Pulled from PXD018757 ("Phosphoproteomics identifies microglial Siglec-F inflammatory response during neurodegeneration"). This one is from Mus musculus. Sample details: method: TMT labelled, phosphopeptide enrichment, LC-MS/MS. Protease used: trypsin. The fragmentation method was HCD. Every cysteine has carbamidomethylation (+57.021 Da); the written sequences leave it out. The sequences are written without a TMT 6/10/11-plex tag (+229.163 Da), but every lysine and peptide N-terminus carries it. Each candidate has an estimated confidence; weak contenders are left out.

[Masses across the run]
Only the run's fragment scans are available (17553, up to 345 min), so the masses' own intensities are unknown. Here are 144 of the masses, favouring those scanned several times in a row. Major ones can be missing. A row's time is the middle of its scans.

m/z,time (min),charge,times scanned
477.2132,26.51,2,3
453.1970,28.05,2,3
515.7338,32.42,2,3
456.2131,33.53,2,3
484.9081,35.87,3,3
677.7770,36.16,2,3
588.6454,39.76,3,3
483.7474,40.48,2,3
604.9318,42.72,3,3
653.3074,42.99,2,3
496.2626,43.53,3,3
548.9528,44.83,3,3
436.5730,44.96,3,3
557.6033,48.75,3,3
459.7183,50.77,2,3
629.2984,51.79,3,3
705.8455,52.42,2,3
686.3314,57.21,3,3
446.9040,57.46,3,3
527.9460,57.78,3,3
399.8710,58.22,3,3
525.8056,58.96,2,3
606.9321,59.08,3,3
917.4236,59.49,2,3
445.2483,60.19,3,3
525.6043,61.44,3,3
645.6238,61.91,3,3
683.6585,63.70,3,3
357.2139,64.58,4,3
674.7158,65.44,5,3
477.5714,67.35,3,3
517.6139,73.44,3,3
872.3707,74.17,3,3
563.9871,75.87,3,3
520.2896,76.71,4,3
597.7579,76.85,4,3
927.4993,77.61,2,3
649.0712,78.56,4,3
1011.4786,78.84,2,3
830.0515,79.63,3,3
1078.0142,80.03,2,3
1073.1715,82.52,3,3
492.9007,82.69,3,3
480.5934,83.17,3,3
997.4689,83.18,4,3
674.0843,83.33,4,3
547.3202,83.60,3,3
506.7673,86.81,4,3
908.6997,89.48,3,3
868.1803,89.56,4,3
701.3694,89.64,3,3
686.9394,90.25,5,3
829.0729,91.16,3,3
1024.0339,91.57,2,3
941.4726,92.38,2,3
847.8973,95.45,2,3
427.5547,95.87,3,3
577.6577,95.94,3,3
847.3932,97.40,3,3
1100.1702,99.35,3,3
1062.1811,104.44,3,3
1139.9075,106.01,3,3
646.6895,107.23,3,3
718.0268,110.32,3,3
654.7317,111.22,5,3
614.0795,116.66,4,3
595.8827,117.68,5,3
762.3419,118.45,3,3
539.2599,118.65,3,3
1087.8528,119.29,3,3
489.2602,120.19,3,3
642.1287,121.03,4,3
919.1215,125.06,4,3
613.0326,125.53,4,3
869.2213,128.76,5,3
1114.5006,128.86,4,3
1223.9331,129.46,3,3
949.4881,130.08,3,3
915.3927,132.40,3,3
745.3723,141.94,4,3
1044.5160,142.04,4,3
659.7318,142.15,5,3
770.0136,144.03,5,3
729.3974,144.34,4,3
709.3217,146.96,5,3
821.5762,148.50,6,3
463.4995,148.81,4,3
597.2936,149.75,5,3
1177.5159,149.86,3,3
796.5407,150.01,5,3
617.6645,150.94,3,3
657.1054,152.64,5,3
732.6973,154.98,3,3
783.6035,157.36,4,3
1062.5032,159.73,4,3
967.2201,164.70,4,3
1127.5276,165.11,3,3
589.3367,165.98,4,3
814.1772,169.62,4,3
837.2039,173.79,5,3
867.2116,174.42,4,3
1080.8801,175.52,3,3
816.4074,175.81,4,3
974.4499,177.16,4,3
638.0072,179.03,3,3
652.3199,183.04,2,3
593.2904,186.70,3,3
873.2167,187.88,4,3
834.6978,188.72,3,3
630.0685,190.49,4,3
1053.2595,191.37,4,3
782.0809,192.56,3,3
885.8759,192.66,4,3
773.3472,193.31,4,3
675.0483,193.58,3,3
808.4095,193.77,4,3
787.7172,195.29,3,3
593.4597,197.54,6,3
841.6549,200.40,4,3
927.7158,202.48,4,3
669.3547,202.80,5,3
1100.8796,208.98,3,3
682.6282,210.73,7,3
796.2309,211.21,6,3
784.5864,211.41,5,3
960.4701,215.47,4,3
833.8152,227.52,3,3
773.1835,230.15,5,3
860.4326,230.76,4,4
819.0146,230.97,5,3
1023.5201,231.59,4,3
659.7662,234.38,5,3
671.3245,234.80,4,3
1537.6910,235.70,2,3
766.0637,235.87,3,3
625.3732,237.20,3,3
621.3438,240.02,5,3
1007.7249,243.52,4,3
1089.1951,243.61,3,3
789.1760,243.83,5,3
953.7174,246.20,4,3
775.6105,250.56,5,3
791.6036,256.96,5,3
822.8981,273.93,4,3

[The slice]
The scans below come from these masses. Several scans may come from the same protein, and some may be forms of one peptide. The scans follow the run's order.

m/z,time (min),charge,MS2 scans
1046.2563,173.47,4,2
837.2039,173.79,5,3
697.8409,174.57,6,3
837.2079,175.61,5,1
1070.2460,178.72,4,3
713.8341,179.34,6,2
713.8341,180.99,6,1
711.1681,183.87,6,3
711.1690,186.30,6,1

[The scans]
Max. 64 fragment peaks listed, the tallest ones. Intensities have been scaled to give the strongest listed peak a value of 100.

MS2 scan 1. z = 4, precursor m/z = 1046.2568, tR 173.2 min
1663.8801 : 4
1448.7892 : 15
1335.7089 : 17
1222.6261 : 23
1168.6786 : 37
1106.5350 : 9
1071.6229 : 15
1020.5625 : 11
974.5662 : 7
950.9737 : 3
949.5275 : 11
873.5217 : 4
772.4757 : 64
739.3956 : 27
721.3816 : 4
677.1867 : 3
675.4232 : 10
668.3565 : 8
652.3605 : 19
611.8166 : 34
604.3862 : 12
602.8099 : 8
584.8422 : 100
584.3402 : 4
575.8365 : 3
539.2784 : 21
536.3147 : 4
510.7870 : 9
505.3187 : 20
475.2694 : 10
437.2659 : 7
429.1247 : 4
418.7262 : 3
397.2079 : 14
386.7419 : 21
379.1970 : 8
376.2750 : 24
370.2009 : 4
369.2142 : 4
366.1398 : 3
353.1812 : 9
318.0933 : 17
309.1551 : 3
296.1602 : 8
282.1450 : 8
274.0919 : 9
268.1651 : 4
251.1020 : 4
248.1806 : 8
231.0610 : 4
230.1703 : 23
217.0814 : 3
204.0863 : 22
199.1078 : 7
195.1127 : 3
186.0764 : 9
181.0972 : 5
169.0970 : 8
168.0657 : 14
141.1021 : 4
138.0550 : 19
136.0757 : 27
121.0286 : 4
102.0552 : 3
Ranking:
1) GHDLSPLASDILTNTS[+79.9663]GSMDEGDDYLPPTTPAVEK [0.35]
2) GHDLSPLASDILTNTSGS[+79.9663]MDEGDDYLPPTTPAVEK [0.30]
3) GHDLSPLASDILTNT[+79.9663]SGSMDEGDDYLPPTTPAVEK [0.15]
4) GHDLSPLASDILTNTSGSMDEGDDY[+79.9663]LPPTTPAVEK [0.15]
Explained peaks under the best match:
376.2750 → y1
505.3187 → y2
604.3862 → y3
675.4232 → y4
772.4757 → y5
386.7419 → y5^2
873.5217 → y6
437.2659 → y6^2
974.5662 → y7
1071.6229 → y8
536.3147 → y8^2
1168.6786 → y9
584.8422 → y9^2
539.2784 → b3
652.3605 → b4
739.3956 → b5
370.2009 → b5^2
418.7262 → b6^2
949.5275 → b7
475.2694 → b7^2
1020.5625 → b8
510.7870 → b8^2
1222.6261 → b10
611.8166 → b10^2
1335.7089 → b11
668.3565 → b11^2
1448.7892 → b12
1663.8801 → b14
575.8365 → y9-H2O^2
721.3816 → b5-H2O
602.8099 → b10-H2O^2
141.1021 → int PA-CO
169.0970 → int PA
181.0972 → int PT-H2O
195.1127 → int PP
199.1078 → int PT
231.0610 → int DD
268.1651 → int PAV
296.1602 → int PPT
369.2142 → int SPLA
397.2079 → int PPTT
102.0552 → imm E
136.0757 → imm Y
230.1703 → intact tag

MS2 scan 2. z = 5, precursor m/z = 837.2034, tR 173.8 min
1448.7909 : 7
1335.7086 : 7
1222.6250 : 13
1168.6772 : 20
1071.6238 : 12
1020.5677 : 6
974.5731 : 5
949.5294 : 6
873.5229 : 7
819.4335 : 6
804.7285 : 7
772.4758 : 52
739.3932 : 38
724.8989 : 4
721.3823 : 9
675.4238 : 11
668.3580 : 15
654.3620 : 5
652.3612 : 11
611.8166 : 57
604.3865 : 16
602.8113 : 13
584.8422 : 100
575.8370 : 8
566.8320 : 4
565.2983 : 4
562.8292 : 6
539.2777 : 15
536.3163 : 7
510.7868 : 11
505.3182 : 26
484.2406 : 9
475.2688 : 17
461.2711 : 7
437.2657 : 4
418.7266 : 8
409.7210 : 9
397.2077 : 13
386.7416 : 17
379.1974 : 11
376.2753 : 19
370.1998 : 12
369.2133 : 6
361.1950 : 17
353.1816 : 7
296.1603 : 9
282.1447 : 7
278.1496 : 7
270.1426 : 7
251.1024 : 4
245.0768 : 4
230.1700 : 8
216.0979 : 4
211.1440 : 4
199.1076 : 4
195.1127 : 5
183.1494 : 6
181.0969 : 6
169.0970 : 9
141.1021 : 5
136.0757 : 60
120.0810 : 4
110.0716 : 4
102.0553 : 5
Ranking:
1) GHDLSPLASDILTNTS[+79.9663]GSMDEGDDYLPPTTPAVEK [0.25]
2) GHDLSPLASDILTNTSGS[+79.9663]MDEGDDYLPPTTPAVEK [0.25]
3) GHDLSPLASDILTNTSGSMDEGDDY[+79.9663]LPPTTPAVEK [0.15]
4) GHDLSPLASDILTNT[+79.9663]SGSMDEGDDYLPPTTPAVEK [0.15]
Explained peaks under the best match:
376.2753 → y1
505.3182 → y2
604.3865 → y3
675.4238 → y4
772.4758 → y5
386.7416 → y5^2
873.5229 → y6
437.2657 → y6^2
974.5731 → y7
1071.6238 → y8
536.3163 → y8^2
1168.6772 → y9
584.8422 → y9^2
539.2777 → b3
270.1426 → b3^2
652.3612 → b4
739.3932 → b5
370.1998 → b5^2
418.7266 → b6^2
949.5294 → b7
475.2688 → b7^2
1020.5677 → b8
510.7868 → b8^2
1222.6250 → b10
611.8166 → b10^2
1335.7086 → b11
668.3580 → b11^2
1448.7909 → b12
724.8989 → b12^2
575.8370 → y9-H2O^2
721.3823 → b5-H2O
361.1950 → b5-H2O^2
409.7210 → b6-H2O^2
602.8113 → b10-H2O^2
141.1021 → int PA-CO
169.0970 → int PA
181.0969 → int PT-H2O
183.1494 → int PL-CO
195.1127 → int PP
199.1076 → int PT
211.1440 → int PL
216.0979 → int TN
245.0768 → int DE
278.1496 → int PPT-H2O
296.1603 → int PPT
369.2133 → int SPLA
397.2077 → int PPTT
484.2406 → int PLASD
565.2983 → int PPTTPA
102.0553 → imm E
110.0716 → imm H
136.0757 → imm Y
230.1700 → intact tag

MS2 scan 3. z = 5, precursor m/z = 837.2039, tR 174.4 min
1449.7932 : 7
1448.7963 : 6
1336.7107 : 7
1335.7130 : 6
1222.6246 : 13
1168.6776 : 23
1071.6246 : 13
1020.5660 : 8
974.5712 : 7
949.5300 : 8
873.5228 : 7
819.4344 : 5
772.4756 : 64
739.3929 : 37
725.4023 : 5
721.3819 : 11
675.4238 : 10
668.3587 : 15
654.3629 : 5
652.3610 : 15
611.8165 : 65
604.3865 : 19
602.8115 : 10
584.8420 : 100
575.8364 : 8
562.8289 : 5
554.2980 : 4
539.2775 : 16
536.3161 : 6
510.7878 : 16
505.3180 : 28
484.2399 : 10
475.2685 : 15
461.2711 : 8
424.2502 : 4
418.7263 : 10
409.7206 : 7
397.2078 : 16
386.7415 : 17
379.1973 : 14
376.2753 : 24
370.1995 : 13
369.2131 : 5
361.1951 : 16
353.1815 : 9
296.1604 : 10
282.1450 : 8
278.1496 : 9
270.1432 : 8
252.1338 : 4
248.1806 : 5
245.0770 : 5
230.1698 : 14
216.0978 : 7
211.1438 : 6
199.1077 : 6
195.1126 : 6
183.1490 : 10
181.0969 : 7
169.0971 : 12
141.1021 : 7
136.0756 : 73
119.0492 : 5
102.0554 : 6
Ranking:
1) GHDLSPLASDILTNTS[+79.9663]GSMDEGDDYLPPTTPAVEK [0.25]
2) GHDLSPLASDILTNTSGS[+79.9663]MDEGDDYLPPTTPAVEK [0.25]
3) GHDLSPLASDILTNT[+79.9663]SGSMDEGDDYLPPTTPAVEK [0.15]
4) GHDLSPLASDILT[+79.9663]NTSGSMDEGDDYLPPTTPAVEK [0.15]
Explained peaks under the best match:
376.2753 → y1
505.3180 → y2
604.3865 → y3
675.4238 → y4
772.4756 → y5
386.7415 → y5^2
873.5228 → y6
974.5712 → y7
1071.6246 → y8
536.3161 → y8^2
1168.6776 → y9
584.8420 → y9^2
424.2502 → b2
539.2775 → b3
270.1432 → b3^2
652.3610 → b4
739.3929 → b5
370.1995 → b5^2
418.7263 → b6^2
949.5300 → b7
475.2685 → b7^2
1020.5660 → b8
510.7878 → b8^2
554.2980 → b9^2
1222.6246 → b10
611.8165 → b10^2
1335.7130 → b11
668.3587 → b11^2
1448.7963 → b12
575.8364 → y9-H2O^2
721.3819 → b5-H2O
361.1951 → b5-H2O^2
409.7206 → b6-H2O^2
602.8115 → b10-H2O^2
141.1021 → int PA-CO
169.0971 → int PA
181.0969 → int PT-H2O
183.1490 → int PL-CO
195.1126 → int PP
199.1077 → int PT
211.1438 → int PL
216.0978 → int TN
245.0770 → int DE
278.1496 → int PPT-H2O
296.1604 → int PPT
369.2131 → int SPLA
397.2078 → int PPTT
484.2399 → int PLASD
102.0554 → imm E
136.0756 → imm Y
230.1698 → intact tag
1336.7107 → b11 iso1
1449.7932 → b12 iso1

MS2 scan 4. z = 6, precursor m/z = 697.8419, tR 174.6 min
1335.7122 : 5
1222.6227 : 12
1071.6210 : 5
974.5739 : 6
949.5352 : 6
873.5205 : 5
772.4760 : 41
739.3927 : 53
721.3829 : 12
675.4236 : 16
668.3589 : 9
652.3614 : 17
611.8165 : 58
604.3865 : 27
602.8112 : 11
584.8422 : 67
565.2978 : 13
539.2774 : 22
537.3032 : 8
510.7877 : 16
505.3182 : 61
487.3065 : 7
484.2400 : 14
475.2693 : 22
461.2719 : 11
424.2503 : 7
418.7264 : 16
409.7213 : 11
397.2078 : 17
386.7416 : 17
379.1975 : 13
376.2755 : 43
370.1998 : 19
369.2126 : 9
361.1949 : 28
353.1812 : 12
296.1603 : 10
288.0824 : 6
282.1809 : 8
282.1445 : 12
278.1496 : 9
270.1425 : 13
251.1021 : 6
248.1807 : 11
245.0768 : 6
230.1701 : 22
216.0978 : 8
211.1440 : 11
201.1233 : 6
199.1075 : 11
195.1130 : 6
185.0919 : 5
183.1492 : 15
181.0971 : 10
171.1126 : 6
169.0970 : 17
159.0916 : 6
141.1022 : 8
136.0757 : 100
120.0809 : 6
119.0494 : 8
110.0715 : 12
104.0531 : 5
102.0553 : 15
Ranking:
1) GHDLSPLASDILTNTS[+79.9663]GSMDEGDDYLPPTTPAVEK [0.30]
2) GHDLSPLASDILTNTSGS[+79.9663]MDEGDDYLPPTTPAVEK [0.30]
3) GHDLSPLASDILT[+79.9663]NTSGSMDEGDDYLPPTTPAVEK [0.20]
4) GHDLSPLASDILTNT[+79.9663]SGSMDEGDDYLPPTTPAVEK [0.15]
Explained peaks under the best match:
376.2755 → y1
505.3182 → y2
604.3865 → y3
675.4236 → y4
772.4760 → y5
386.7416 → y5^2
873.5205 → y6
974.5739 → y7
1071.6210 → y8
584.8422 → y9^2
424.2503 → b2
539.2774 → b3
270.1425 → b3^2
652.3614 → b4
739.3927 → b5
370.1998 → b5^2
418.7264 → b6^2
949.5352 → b7
475.2693 → b7^2
510.7877 → b8^2
1222.6227 → b10
611.8165 → b10^2
1335.7122 → b11
668.3589 → b11^2
487.3065 → y2-H2O
721.3829 → b5-H2O
361.1949 → b5-H2O^2
409.7213 → b6-H2O^2
602.8112 → b10-H2O^2
141.1022 → int PA-CO
169.0970 → int PA
171.1126 → int AV
181.0971 → int PT-H2O
183.1492 → int PL-CO
185.0919 → int SP
195.1130 → int PP
199.1075 → int PT
201.1233 → int LS
211.1440 → int PL
216.0978 → int TN
245.0768 → int DE
278.1496 → int PPT-H2O
282.1809 → int PLA
288.0824 → int GDD
296.1603 → int PPT
369.2126 → int SPLA
397.2078 → int PPTT
484.2400 → int PLASD
565.2978 → int PPTTPA
102.0553 → imm E
104.0531 → imm M
110.0715 → imm H
136.0757 → imm Y
230.1701 → intact tag

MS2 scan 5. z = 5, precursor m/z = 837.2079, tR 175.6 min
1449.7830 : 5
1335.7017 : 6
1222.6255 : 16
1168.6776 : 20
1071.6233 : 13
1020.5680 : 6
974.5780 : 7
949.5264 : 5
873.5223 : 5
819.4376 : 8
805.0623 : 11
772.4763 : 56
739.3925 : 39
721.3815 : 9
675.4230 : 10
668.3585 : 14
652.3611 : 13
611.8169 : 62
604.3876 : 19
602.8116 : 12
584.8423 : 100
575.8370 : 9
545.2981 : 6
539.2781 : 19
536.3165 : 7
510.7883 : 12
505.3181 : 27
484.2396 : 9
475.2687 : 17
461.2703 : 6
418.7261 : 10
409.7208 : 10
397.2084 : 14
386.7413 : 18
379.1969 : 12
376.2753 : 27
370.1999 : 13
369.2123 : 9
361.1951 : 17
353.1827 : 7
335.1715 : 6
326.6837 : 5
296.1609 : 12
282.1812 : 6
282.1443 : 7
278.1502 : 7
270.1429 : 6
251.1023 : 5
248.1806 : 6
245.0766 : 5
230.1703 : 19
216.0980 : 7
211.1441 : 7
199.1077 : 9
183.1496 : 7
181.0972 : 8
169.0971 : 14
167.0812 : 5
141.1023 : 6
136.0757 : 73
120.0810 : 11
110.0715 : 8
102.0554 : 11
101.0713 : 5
Ranking:
1) GHDLSPLASDILTNTS[+79.9663]GSMDEGDDYLPPTTPAVEK [0.25]
2) GHDLSPLASDILTNTSGS[+79.9663]MDEGDDYLPPTTPAVEK [0.25]
3) GHDLSPLASDILTNTSGSMDEGDDY[+79.9663]LPPTTPAVEK [0.15]
4) GHDLSPLASDILT[+79.9663]NTSGSMDEGDDYLPPTTPAVEK [0.15]
Explained peaks under the best match:
376.2753 → y1
505.3181 → y2
604.3876 → y3
675.4230 → y4
772.4763 → y5
386.7413 → y5^2
873.5223 → y6
974.5780 → y7
1071.6233 → y8
536.3165 → y8^2
1168.6776 → y9
584.8423 → y9^2
539.2781 → b3
270.1429 → b3^2
652.3611 → b4
326.6837 → b4^2
739.3925 → b5
370.1999 → b5^2
418.7261 → b6^2
949.5264 → b7
475.2687 → b7^2
1020.5680 → b8
510.7883 → b8^2
1222.6255 → b10
611.8169 → b10^2
1335.7017 → b11
668.3585 → b11^2
575.8370 → y9-H2O^2
721.3815 → b5-H2O
361.1951 → b5-H2O^2
409.7208 → b6-H2O^2
545.2981 → b9-H2O^2
602.8116 → b10-H2O^2
141.1023 → int PA-CO
169.0971 → int PA
181.0972 → int PT-H2O
183.1496 → int PL-CO
199.1077 → int PT
211.1441 → int PL
216.0980 → int TN
245.0766 → int DE
278.1502 → int PPT-H2O
282.1812 → int PLA
296.1609 → int PPT
369.2123 → int SPLA
397.2084 → int PPTT
484.2396 → int PLASD
102.0554 → imm E
110.0715 → imm H
136.0757 → imm Y
230.1703 → intact tag

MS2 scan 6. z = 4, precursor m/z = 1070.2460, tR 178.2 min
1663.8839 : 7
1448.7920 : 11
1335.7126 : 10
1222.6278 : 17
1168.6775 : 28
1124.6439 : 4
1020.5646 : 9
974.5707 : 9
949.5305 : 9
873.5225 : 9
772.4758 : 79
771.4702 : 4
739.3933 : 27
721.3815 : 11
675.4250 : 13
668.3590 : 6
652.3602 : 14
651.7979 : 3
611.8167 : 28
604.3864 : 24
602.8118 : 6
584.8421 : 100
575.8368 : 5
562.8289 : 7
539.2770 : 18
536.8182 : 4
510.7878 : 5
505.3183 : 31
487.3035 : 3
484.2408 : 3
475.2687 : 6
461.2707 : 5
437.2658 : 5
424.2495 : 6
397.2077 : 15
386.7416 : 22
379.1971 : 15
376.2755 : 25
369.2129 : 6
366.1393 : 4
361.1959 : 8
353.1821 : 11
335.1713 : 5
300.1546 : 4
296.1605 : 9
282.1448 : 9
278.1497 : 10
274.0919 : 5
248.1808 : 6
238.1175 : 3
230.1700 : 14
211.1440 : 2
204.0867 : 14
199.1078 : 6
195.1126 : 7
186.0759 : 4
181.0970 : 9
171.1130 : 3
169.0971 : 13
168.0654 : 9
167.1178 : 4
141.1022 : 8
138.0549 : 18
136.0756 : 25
Ranking:
1) GHDLSPLASDILTNTS[+79.9663]GS[+79.9663]M[+15.9949]DEGDDYLPPTTPAVEK [0.30]
2) GHDLSPLASDILTNT[+79.9663]S[+79.9663]GSM[+15.9949]DEGDDYLPPTTPAVEK [0.20]
3) GHDLSPLASDILTNT[+79.9663]SGS[+79.9663]M[+15.9949]DEGDDYLPPTTPAVEK [0.15]
4) GHDLSPLASDILTNTS[+79.9663]GSM[+15.9949]DEGDDY[+79.9663]LPPTTPAVEK [0.10]
Explained peaks under the best match:
376.2755 → y1
505.3183 → y2
604.3864 → y3
675.4250 → y4
772.4758 → y5
386.7416 → y5^2
873.5225 → y6
437.2658 → y6^2
974.5707 → y7
1168.6775 → y9
584.8421 → y9^2
424.2495 → b2
539.2770 → b3
652.3602 → b4
739.3933 → b5
949.5305 → b7
475.2687 → b7^2
1020.5646 → b8
510.7878 → b8^2
1222.6278 → b10
611.8167 → b10^2
1335.7126 → b11
668.3590 → b11^2
1448.7920 → b12
1663.8839 → b14
487.3035 → y2-H2O
575.8368 → y9-H2O^2
721.3815 → b5-H2O
361.1959 → b5-H2O^2
602.8118 → b10-H2O^2
141.1022 → int PA-CO
167.1178 → int PP-CO
169.0971 → int PA
171.1130 → int AV
181.0970 → int PT-H2O
195.1126 → int PP
199.1078 → int PT
211.1440 → int PL
278.1497 → int PPT-H2O
282.1448 → int PTT-H2O
296.1605 → int PPT
300.1546 → int PTT
369.2129 → int SPLA
397.2077 → int PPTT
484.2408 → int PLASD
136.0756 → imm Y
230.1700 → intact tag

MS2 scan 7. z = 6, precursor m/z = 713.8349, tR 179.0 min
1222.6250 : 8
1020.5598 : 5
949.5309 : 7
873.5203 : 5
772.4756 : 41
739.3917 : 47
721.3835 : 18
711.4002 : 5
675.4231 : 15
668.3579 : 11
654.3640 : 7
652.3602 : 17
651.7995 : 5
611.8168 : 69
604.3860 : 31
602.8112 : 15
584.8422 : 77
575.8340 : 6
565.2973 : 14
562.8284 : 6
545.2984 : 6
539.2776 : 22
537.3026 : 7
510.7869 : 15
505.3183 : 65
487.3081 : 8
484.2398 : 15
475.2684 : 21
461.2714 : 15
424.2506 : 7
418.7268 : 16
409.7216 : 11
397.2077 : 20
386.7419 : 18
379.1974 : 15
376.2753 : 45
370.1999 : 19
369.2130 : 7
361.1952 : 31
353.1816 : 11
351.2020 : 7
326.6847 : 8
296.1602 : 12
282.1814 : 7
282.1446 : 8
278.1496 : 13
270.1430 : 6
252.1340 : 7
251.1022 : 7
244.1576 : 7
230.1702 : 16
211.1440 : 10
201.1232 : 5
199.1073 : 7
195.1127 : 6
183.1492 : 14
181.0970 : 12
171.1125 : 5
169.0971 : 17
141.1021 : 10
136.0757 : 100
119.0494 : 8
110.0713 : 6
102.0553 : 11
Ranking:
1) GHDLSPLASDILTNTS[+79.9663]GS[+79.9663]M[+15.9949]DEGDDYLPPTTPAVEK [0.15]
2) GHDLSPLASDILT[+79.9663]NTS[+79.9663]GSM[+15.9949]DEGDDYLPPTTPAVEK [0.10]
3) GHDLSPLASDILT[+79.9663]NTSGS[+79.9663]M[+15.9949]DEGDDYLPPTTPAVEK [0.10]
4) GHDLSPLASDILTNT[+79.9663]S[+79.9663]GSM[+15.9949]DEGDDYLPPTTPAVEK [0.10]
Explained peaks under the best match:
376.2753 → y1
505.3183 → y2
604.3860 → y3
675.4231 → y4
772.4756 → y5
386.7419 → y5^2
873.5203 → y6
584.8422 → y9^2
424.2506 → b2
539.2776 → b3
270.1430 → b3^2
652.3602 → b4
326.6847 → b4^2
739.3917 → b5
370.1999 → b5^2
418.7268 → b6^2
949.5309 → b7
475.2684 → b7^2
1020.5598 → b8
510.7869 → b8^2
1222.6250 → b10
611.8168 → b10^2
668.3579 → b11^2
487.3081 → y2-H2O
244.1576 → y2-H2O^2
575.8340 → y9-H2O^2
721.3835 → b5-H2O
361.1952 → b5-H2O^2
409.7216 → b6-H2O^2
545.2984 → b9-H2O^2
602.8112 → b10-H2O^2
711.4002 → a5
141.1021 → int PA-CO
169.0971 → int PA
171.1125 → int AV
181.0970 → int PT-H2O
183.1492 → int PL-CO
195.1127 → int PP
199.1073 → int PT
201.1232 → int LS
211.1440 → int PL
278.1496 → int PPT-H2O
282.1814 → int PLA
296.1602 → int PPT
369.2130 → int SPLA
397.2077 → int PPTT
484.2398 → int PLASD
565.2973 → int PPTTPA
102.0553 → imm E
110.0713 → imm H
136.0757 → imm Y
230.1702 → intact tag

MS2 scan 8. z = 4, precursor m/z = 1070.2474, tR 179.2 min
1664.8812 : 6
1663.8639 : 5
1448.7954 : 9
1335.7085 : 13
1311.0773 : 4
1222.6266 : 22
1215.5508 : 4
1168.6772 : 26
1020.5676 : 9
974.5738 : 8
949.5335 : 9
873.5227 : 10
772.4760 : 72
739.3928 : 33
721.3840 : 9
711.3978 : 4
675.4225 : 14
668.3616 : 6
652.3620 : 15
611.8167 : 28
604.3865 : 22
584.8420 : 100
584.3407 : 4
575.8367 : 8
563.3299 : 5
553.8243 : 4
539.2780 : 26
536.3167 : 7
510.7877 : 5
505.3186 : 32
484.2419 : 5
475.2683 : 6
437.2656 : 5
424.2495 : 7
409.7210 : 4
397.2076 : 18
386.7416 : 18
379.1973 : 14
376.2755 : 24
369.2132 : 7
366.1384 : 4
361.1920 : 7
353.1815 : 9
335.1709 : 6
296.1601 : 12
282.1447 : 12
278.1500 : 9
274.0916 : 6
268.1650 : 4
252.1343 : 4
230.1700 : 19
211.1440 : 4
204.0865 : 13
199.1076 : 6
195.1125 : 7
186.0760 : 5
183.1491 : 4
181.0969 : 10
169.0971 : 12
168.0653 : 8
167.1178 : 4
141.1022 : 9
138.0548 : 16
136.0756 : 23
Ranking:
1) GHDLSPLASDILTNTS[+79.9663]GS[+79.9663]M[+15.9949]DEGDDYLPPTTPAVEK [0.25]
2) GHDLSPLASDILTNT[+79.9663]S[+79.9663]GSM[+15.9949]DEGDDYLPPTTPAVEK [0.15]
3) GHDLSPLASDILTNT[+79.9663]SGS[+79.9663]M[+15.9949]DEGDDYLPPTTPAVEK [0.15]
4) GHDLSPLASDILT[+79.9663]NTS[+79.9663]GSM[+15.9949]DEGDDYLPPTTPAVEK [0.10]
Explained peaks under the best match:
376.2755 → y1
505.3186 → y2
604.3865 → y3
675.4225 → y4
772.4760 → y5
386.7416 → y5^2
873.5227 → y6
437.2656 → y6^2
974.5738 → y7
536.3167 → y8^2
1168.6772 → y9
584.8420 → y9^2
424.2495 → b2
539.2780 → b3
652.3620 → b4
739.3928 → b5
949.5335 → b7
475.2683 → b7^2
1020.5676 → b8
510.7877 → b8^2
1222.6266 → b10
611.8167 → b10^2
1335.7085 → b11
668.3616 → b11^2
1448.7954 → b12
575.8367 → y9-H2O^2
721.3840 → b5-H2O
361.1920 → b5-H2O^2
409.7210 → b6-H2O^2
1311.0773 → b23-H3PO4^2
711.3978 → a5
141.1022 → int PA-CO
167.1178 → int PP-CO
169.0971 → int PA
181.0969 → int PT-H2O
183.1491 → int PL-CO
195.1125 → int PP
199.1076 → int PT
211.1440 → int PL
268.1650 → int PAV
278.1500 → int PPT-H2O
296.1601 → int PPT
369.2132 → int SPLA
397.2076 → int PPTT
484.2419 → int PLASD
136.0756 → imm Y
230.1700 → intact tag

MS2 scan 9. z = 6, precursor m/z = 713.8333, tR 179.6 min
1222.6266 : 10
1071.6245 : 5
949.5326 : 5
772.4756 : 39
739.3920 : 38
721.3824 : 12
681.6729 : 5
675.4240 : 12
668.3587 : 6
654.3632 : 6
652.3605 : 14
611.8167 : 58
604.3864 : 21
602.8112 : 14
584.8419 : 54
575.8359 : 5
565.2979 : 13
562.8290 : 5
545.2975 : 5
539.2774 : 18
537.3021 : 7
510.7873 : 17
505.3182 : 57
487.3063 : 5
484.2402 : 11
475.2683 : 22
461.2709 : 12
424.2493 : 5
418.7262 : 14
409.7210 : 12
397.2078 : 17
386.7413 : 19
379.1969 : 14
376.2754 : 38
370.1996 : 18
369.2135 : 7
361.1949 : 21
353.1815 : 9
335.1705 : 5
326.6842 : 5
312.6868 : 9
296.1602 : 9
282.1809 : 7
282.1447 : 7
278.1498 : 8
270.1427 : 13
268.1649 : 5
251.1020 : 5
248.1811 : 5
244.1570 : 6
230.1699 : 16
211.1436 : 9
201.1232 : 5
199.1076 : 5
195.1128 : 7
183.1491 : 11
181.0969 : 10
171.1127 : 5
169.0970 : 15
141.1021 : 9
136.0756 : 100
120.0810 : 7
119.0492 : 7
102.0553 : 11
Ranking:
1) GHDLSPLASDILTNTS[+79.9663]GS[+79.9663]M[+15.9949]DEGDDYLPPTTPAVEK [0.20]
2) GHDLSPLASDILT[+79.9663]NTS[+79.9663]GSM[+15.9949]DEGDDYLPPTTPAVEK [0.15]
3) GHDLSPLASDILT[+79.9663]NTSGS[+79.9663]M[+15.9949]DEGDDYLPPTTPAVEK [0.10]
4) GHDLSPLASDILTNT[+79.9663]S[+79.9663]GSM[+15.9949]DEGDDYLPPTTPAVEK [0.10]
Explained peaks under the best match:
376.2754 → y1
505.3182 → y2
604.3864 → y3
675.4240 → y4
772.4756 → y5
386.7413 → y5^2
1071.6245 → y8
584.8419 → y9^2
424.2493 → b2
539.2774 → b3
270.1427 → b3^2
652.3605 → b4
326.6842 → b4^2
739.3920 → b5
370.1996 → b5^2
418.7262 → b6^2
949.5326 → b7
475.2683 → b7^2
510.7873 → b8^2
1222.6266 → b10
611.8167 → b10^2
668.3587 → b11^2
487.3063 → y2-H2O
244.1570 → y2-H2O^2
575.8359 → y9-H2O^2
721.3824 → b5-H2O
361.1949 → b5-H2O^2
409.7210 → b6-H2O^2
545.2975 → b9-H2O^2
602.8112 → b10-H2O^2
141.1021 → int PA-CO
169.0970 → int PA
171.1127 → int AV
181.0969 → int PT-H2O
183.1491 → int PL-CO
195.1128 → int PP
199.1076 → int PT
201.1232 → int LS
211.1436 → int PL
268.1649 → int PAV
278.1498 → int PPT-H2O
282.1809 → int PLA
296.1602 → int PPT
369.2135 → int SPLA
397.2078 → int PPTT
484.2402 → int PLASD
565.2979 → int PPTTPA
102.0553 → imm E
136.0756 → imm Y
230.1699 → intact tag

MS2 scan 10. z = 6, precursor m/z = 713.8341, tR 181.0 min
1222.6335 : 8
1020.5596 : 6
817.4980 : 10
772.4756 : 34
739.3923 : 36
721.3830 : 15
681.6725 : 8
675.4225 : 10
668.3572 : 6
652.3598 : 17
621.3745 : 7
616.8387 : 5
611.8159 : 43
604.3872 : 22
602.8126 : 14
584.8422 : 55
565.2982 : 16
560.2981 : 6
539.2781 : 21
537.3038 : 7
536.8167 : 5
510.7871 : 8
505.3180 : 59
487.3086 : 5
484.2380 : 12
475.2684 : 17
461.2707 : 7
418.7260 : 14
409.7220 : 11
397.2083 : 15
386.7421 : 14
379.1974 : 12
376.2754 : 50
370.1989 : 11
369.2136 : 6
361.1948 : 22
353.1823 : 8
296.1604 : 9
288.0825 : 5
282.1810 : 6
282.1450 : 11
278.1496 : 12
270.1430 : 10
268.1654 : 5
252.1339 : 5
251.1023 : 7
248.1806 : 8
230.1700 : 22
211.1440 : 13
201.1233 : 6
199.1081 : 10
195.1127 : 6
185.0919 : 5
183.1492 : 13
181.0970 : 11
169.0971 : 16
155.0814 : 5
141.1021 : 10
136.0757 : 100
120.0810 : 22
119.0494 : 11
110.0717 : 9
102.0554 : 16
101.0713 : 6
Ranking:
1) GHDLSPLASDILTNTS[+79.9663]GS[+79.9663]M[+15.9949]DEGDDYLPPTTPAVEK [0.20]
2) GHDLSPLASDILT[+79.9663]NTS[+79.9663]GSM[+15.9949]DEGDDYLPPTTPAVEK [0.10]
3) GHDLSPLASDILTNT[+79.9663]S[+79.9663]GSM[+15.9949]DEGDDYLPPTTPAVEK [0.10]
4) GHDLSPLASDILTNT[+79.9663]SGS[+79.9663]M[+15.9949]DEGDDYLPPTTPAVEK [0.10]
Explained peaks under the best match:
376.2754 → y1
505.3180 → y2
604.3872 → y3
675.4225 → y4
772.4756 → y5
386.7421 → y5^2
584.8422 → y9^2
539.2781 → b3
270.1430 → b3^2
652.3598 → b4
739.3923 → b5
370.1989 → b5^2
418.7260 → b6^2
475.2684 → b7^2
1020.5596 → b8
510.7871 → b8^2
1222.6335 → b10
611.8159 → b10^2
668.3572 → b11^2
487.3086 → y2-H2O
721.3830 → b5-H2O
361.1948 → b5-H2O^2
409.7220 → b6-H2O^2
602.8126 → b10-H2O^2
141.1021 → int PA-CO
169.0971 → int PA
181.0970 → int PT-H2O
183.1492 → int PL-CO
185.0919 → int SP
195.1127 → int PP
199.1081 → int PT
201.1233 → int LS
211.1440 → int PL
268.1654 → int PAV
278.1496 → int PPT-H2O
282.1810 → int PLA
288.0825 → int GDD
296.1604 → int PPT
369.2136 → int SPLA
397.2083 → int PPTT
484.2380 → int PLASD
565.2982 → int PPTTPA
102.0554 → imm E
110.0717 → imm H
136.0757 → imm Y
230.1700 → intact tag

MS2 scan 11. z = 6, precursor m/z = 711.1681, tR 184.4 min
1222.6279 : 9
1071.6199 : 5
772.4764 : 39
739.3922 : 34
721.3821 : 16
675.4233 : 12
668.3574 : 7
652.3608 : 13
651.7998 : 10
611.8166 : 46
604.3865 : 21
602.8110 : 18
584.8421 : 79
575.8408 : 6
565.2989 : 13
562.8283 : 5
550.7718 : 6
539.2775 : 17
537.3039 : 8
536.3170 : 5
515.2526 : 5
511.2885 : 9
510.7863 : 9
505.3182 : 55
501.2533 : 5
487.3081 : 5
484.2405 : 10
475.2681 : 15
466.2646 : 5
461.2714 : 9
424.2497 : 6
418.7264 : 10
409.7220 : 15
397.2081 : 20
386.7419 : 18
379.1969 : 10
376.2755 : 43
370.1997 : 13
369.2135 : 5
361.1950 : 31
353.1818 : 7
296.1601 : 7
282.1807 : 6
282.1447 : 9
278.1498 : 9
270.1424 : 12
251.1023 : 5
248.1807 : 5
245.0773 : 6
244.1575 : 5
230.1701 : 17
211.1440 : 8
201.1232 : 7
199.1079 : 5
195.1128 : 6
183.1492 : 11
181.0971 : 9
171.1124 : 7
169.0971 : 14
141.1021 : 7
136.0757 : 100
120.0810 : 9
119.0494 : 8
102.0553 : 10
Ranking:
1) GHDLSPLASDILTNTS[+79.9663]GS[+79.9663]MDEGDDYLPPTTPAVEK [0.20]
2) GHDLSPLASDILT[+79.9663]NTS[+79.9663]GSMDEGDDYLPPTTPAVEK [0.10]
3) GHDLSPLASDILTNT[+79.9663]SGS[+79.9663]MDEGDDYLPPTTPAVEK [0.10]
4) GHDLSPLASDILT[+79.9663]NTSGS[+79.9663]MDEGDDYLPPTTPAVEK [0.10]
Explained peaks under the best match:
376.2755 → y1
505.3182 → y2
604.3865 → y3
675.4233 → y4
772.4764 → y5
386.7419 → y5^2
1071.6199 → y8
536.3170 → y8^2
584.8421 → y9^2
424.2497 → b2
539.2775 → b3
270.1424 → b3^2
652.3608 → b4
739.3922 → b5
370.1997 → b5^2
418.7264 → b6^2
475.2681 → b7^2
510.7863 → b8^2
1222.6279 → b10
611.8166 → b10^2
668.3574 → b11^2
487.3081 → y2-H2O
244.1575 → y2-H2O^2
575.8408 → y9-H2O^2
721.3821 → b5-H2O
361.1950 → b5-H2O^2
409.7220 → b6-H2O^2
466.2646 → b7-H2O^2
602.8110 → b10-H2O^2
141.1021 → int PA-CO
169.0971 → int PA
171.1124 → int AV
181.0971 → int PT-H2O
183.1492 → int PL-CO
195.1128 → int PP
199.1079 → int PT
201.1232 → int LS
211.1440 → int PL
245.0773 → int DE
278.1498 → int PPT-H2O
282.1807 → int PLA
296.1601 → int PPT
369.2135 → int SPLA
397.2081 → int PPTT
484.2405 → int PLASD
565.2989 → int PPTTPA
102.0553 → imm E
136.0757 → imm Y
230.1701 → intact tag
511.2885 → b8^2 iso1

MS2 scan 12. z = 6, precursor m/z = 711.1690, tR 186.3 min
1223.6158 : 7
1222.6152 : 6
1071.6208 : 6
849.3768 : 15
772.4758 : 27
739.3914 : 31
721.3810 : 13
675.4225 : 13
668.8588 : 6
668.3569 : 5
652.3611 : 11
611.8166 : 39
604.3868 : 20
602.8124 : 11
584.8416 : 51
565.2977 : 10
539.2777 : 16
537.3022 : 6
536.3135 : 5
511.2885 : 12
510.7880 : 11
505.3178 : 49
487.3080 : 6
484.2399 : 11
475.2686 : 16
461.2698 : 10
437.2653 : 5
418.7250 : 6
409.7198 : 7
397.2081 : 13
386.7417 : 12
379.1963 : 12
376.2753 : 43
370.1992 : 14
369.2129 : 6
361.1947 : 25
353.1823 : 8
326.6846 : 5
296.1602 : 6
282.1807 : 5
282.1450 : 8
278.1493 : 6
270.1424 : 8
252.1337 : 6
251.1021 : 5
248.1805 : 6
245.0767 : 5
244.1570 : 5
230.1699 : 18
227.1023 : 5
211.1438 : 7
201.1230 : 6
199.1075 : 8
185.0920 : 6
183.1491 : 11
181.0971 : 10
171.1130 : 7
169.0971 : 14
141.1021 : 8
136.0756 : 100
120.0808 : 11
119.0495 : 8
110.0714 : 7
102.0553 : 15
Ranking:
1) GHDLSPLASDILTNTS[+79.9663]GS[+79.9663]MDEGDDYLPPTTPAVEK [0.20]
2) GHDLSPLASDILT[+79.9663]NTS[+79.9663]GSMDEGDDYLPPTTPAVEK [0.15]
3) GHDLSPLASDILTNT[+79.9663]SGS[+79.9663]MDEGDDYLPPTTPAVEK [0.10]
4) GHDLSPLASDILTNT[+79.9663]S[+79.9663]GSMDEGDDYLPPTTPAVEK [0.10]
Explained peaks under the best match:
376.2753 → y1
505.3178 → y2
604.3868 → y3
675.4225 → y4
772.4758 → y5
386.7417 → y5^2
437.2653 → y6^2
1071.6208 → y8
536.3135 → y8^2
584.8416 → y9^2
539.2777 → b3
270.1424 → b3^2
652.3611 → b4
326.6846 → b4^2
739.3914 → b5
370.1992 → b5^2
418.7250 → b6^2
475.2686 → b7^2
510.7880 → b8^2
1222.6152 → b10
611.8166 → b10^2
668.3569 → b11^2
487.3080 → y2-H2O
244.1570 → y2-H2O^2
721.3810 → b5-H2O
361.1947 → b5-H2O^2
409.7198 → b6-H2O^2
602.8124 → b10-H2O^2
141.1021 → int PA-CO
169.0971 → int PA
171.1130 → int AV
181.0971 → int PT-H2O
183.1491 → int PL-CO
185.0920 → int SP
199.1075 → int PT
201.1230 → int LS
211.1438 → int PL
245.0767 → int DE
278.1493 → int PPT-H2O
282.1807 → int PLA
296.1602 → int PPT
369.2129 → int SPLA
397.2081 → int PPTT
484.2399 → int PLASD
565.2977 → int PPTTPA
102.0553 → imm E
110.0714 → imm H
136.0756 → imm Y
230.1699 → intact tag
511.2885 → b8^2 iso1
668.8588 → b11^2 iso1
1223.6158 → b10 iso1

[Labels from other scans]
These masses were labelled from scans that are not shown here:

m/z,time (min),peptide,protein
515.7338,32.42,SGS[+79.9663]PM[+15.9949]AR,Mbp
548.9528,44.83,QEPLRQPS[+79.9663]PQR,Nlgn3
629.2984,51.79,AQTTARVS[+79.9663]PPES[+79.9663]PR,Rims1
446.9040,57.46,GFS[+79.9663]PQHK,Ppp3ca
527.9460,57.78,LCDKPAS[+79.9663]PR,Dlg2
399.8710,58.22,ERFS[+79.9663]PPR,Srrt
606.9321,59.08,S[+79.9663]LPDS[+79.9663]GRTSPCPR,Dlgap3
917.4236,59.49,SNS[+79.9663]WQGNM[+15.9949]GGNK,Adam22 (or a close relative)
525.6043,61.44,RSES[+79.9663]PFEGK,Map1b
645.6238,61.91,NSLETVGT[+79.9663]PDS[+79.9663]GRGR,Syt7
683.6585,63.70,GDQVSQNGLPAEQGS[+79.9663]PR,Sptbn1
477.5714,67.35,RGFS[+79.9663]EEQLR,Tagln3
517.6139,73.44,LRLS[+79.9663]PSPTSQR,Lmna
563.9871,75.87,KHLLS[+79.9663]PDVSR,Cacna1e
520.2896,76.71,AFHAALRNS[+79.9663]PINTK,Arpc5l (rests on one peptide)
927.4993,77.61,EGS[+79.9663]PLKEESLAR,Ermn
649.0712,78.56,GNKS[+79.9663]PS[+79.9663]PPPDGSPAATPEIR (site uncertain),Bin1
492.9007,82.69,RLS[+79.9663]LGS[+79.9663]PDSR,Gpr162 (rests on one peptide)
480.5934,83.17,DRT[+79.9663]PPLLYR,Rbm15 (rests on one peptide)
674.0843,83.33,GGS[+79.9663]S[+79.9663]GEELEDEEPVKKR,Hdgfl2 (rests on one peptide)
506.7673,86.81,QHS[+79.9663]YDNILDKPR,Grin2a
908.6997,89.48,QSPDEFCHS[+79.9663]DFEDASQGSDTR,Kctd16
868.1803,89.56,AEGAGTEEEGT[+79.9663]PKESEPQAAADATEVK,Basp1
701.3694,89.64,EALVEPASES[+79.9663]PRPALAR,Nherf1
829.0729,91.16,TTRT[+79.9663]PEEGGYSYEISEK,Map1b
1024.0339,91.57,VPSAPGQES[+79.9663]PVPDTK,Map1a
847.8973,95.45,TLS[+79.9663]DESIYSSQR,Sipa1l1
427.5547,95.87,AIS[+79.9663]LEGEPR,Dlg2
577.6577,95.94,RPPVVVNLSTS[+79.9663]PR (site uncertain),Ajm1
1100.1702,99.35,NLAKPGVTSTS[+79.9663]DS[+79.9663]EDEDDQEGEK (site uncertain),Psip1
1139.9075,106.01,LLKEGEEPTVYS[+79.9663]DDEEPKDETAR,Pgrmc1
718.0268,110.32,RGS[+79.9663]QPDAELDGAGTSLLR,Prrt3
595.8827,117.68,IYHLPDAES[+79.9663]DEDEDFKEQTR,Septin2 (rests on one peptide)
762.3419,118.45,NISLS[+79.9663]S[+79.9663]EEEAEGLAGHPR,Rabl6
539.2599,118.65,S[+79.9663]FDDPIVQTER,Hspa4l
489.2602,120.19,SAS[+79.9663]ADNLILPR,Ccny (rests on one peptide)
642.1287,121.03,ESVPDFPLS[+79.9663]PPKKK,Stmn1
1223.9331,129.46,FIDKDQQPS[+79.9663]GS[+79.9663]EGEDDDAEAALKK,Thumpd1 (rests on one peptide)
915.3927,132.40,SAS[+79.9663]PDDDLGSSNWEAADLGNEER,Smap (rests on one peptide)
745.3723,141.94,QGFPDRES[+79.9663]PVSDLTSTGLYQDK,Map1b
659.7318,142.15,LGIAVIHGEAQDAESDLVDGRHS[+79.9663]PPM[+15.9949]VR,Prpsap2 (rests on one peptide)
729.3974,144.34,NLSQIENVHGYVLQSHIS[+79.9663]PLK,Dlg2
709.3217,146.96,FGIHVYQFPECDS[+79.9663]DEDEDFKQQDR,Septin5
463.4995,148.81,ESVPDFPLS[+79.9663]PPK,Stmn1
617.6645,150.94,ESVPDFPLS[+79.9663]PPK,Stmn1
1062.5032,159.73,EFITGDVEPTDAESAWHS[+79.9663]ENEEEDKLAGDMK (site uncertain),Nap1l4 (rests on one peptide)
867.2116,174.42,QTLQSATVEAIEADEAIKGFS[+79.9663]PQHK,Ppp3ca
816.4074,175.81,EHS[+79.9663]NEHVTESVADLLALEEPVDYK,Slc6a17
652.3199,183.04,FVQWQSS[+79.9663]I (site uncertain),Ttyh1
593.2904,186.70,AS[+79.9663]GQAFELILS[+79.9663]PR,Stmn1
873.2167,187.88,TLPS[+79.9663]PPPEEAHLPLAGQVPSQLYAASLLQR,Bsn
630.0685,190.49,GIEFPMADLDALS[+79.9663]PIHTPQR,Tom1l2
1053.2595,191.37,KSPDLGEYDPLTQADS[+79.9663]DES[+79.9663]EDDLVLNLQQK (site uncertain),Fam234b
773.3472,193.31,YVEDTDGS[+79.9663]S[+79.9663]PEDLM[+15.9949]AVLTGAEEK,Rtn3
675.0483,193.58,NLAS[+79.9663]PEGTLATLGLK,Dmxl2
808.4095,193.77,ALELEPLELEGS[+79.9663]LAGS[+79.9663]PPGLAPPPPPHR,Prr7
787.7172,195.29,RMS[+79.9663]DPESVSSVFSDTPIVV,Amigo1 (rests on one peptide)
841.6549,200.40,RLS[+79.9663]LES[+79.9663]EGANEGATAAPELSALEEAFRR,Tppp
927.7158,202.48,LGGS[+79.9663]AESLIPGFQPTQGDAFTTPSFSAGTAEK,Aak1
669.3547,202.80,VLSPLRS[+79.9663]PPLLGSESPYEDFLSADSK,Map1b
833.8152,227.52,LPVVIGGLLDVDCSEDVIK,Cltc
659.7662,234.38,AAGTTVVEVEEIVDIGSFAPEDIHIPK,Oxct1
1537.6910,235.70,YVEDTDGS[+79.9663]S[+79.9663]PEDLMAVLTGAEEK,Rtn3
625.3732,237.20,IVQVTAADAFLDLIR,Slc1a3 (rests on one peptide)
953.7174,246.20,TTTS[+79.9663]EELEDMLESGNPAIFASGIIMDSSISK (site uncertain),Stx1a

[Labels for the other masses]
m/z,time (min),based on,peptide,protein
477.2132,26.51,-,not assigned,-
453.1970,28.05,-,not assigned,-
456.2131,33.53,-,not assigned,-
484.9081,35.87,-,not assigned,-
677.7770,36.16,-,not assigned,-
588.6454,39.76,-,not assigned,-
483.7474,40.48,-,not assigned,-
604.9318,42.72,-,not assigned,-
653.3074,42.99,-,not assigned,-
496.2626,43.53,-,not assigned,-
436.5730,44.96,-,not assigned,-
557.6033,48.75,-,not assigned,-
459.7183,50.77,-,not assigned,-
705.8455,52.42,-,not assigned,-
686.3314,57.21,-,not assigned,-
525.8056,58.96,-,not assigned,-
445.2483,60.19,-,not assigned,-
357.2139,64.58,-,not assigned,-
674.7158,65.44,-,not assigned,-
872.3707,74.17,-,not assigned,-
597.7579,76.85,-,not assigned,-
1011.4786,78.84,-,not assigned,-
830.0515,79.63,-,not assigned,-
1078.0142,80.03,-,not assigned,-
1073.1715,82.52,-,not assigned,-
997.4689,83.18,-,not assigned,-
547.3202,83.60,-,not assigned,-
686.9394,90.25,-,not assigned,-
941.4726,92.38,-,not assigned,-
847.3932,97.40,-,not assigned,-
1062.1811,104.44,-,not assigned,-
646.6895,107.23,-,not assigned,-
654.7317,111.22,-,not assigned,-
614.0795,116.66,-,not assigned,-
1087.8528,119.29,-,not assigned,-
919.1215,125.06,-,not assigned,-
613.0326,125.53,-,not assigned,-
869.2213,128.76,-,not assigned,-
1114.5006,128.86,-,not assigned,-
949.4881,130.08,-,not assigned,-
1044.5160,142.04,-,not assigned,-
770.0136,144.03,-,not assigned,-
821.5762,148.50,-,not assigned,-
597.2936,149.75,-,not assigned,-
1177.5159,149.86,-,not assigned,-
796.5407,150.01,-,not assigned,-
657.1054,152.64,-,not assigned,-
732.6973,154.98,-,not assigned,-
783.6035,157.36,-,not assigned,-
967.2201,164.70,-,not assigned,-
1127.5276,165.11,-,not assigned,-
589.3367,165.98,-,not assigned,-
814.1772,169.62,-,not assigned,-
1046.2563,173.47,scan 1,GHDLSPLASDILTNTS[+79.9663]GSMDEGDDYLPPTTPAVEK (site uncertain),Map2
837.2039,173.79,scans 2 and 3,GHDLSPLASDILTNTS[+79.9663]GSMDEGDDYLPPTTPAVEK (site uncertain),Map2
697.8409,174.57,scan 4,GHDLSPLASDILTNTS[+79.9663]GSMDEGDDYLPPTTPAVEK (site uncertain),Map2
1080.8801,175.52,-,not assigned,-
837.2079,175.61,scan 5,GHDLSPLASDILTNTS[+79.9663]GSMDEGDDYLPPTTPAVEK (site uncertain),Map2
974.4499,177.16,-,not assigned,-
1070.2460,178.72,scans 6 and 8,GHDLSPLASDILTNTS[+79.9663]GS[+79.9663]M[+15.9949]DEGDDYLPPTTPAVEK (only a guess),"Map2, if the peptide is right"
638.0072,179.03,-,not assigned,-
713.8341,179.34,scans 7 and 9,GHDLSPLASDILTNTS[+79.9663]GS[+79.9663]M[+15.9949]DEGDDYLPPTTPAVEK (only a guess),"Map2, if the peptide is right"
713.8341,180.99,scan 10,GHDLSPLASDILTNTS[+79.9663]GS[+79.9663]M[+15.9949]DEGDDYLPPTTPAVEK (only a guess),"Map2, if the peptide is right"
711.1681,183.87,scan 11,GHDLSPLASDILTNTS[+79.9663]GS[+79.9663]MDEGDDYLPPTTPAVEK (only a guess),"Map2, if the peptide is right"
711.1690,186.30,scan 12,GHDLSPLASDILTNTS[+79.9663]GS[+79.9663]MDEGDDYLPPTTPAVEK (only a guess),"Map2, if the peptide is right"
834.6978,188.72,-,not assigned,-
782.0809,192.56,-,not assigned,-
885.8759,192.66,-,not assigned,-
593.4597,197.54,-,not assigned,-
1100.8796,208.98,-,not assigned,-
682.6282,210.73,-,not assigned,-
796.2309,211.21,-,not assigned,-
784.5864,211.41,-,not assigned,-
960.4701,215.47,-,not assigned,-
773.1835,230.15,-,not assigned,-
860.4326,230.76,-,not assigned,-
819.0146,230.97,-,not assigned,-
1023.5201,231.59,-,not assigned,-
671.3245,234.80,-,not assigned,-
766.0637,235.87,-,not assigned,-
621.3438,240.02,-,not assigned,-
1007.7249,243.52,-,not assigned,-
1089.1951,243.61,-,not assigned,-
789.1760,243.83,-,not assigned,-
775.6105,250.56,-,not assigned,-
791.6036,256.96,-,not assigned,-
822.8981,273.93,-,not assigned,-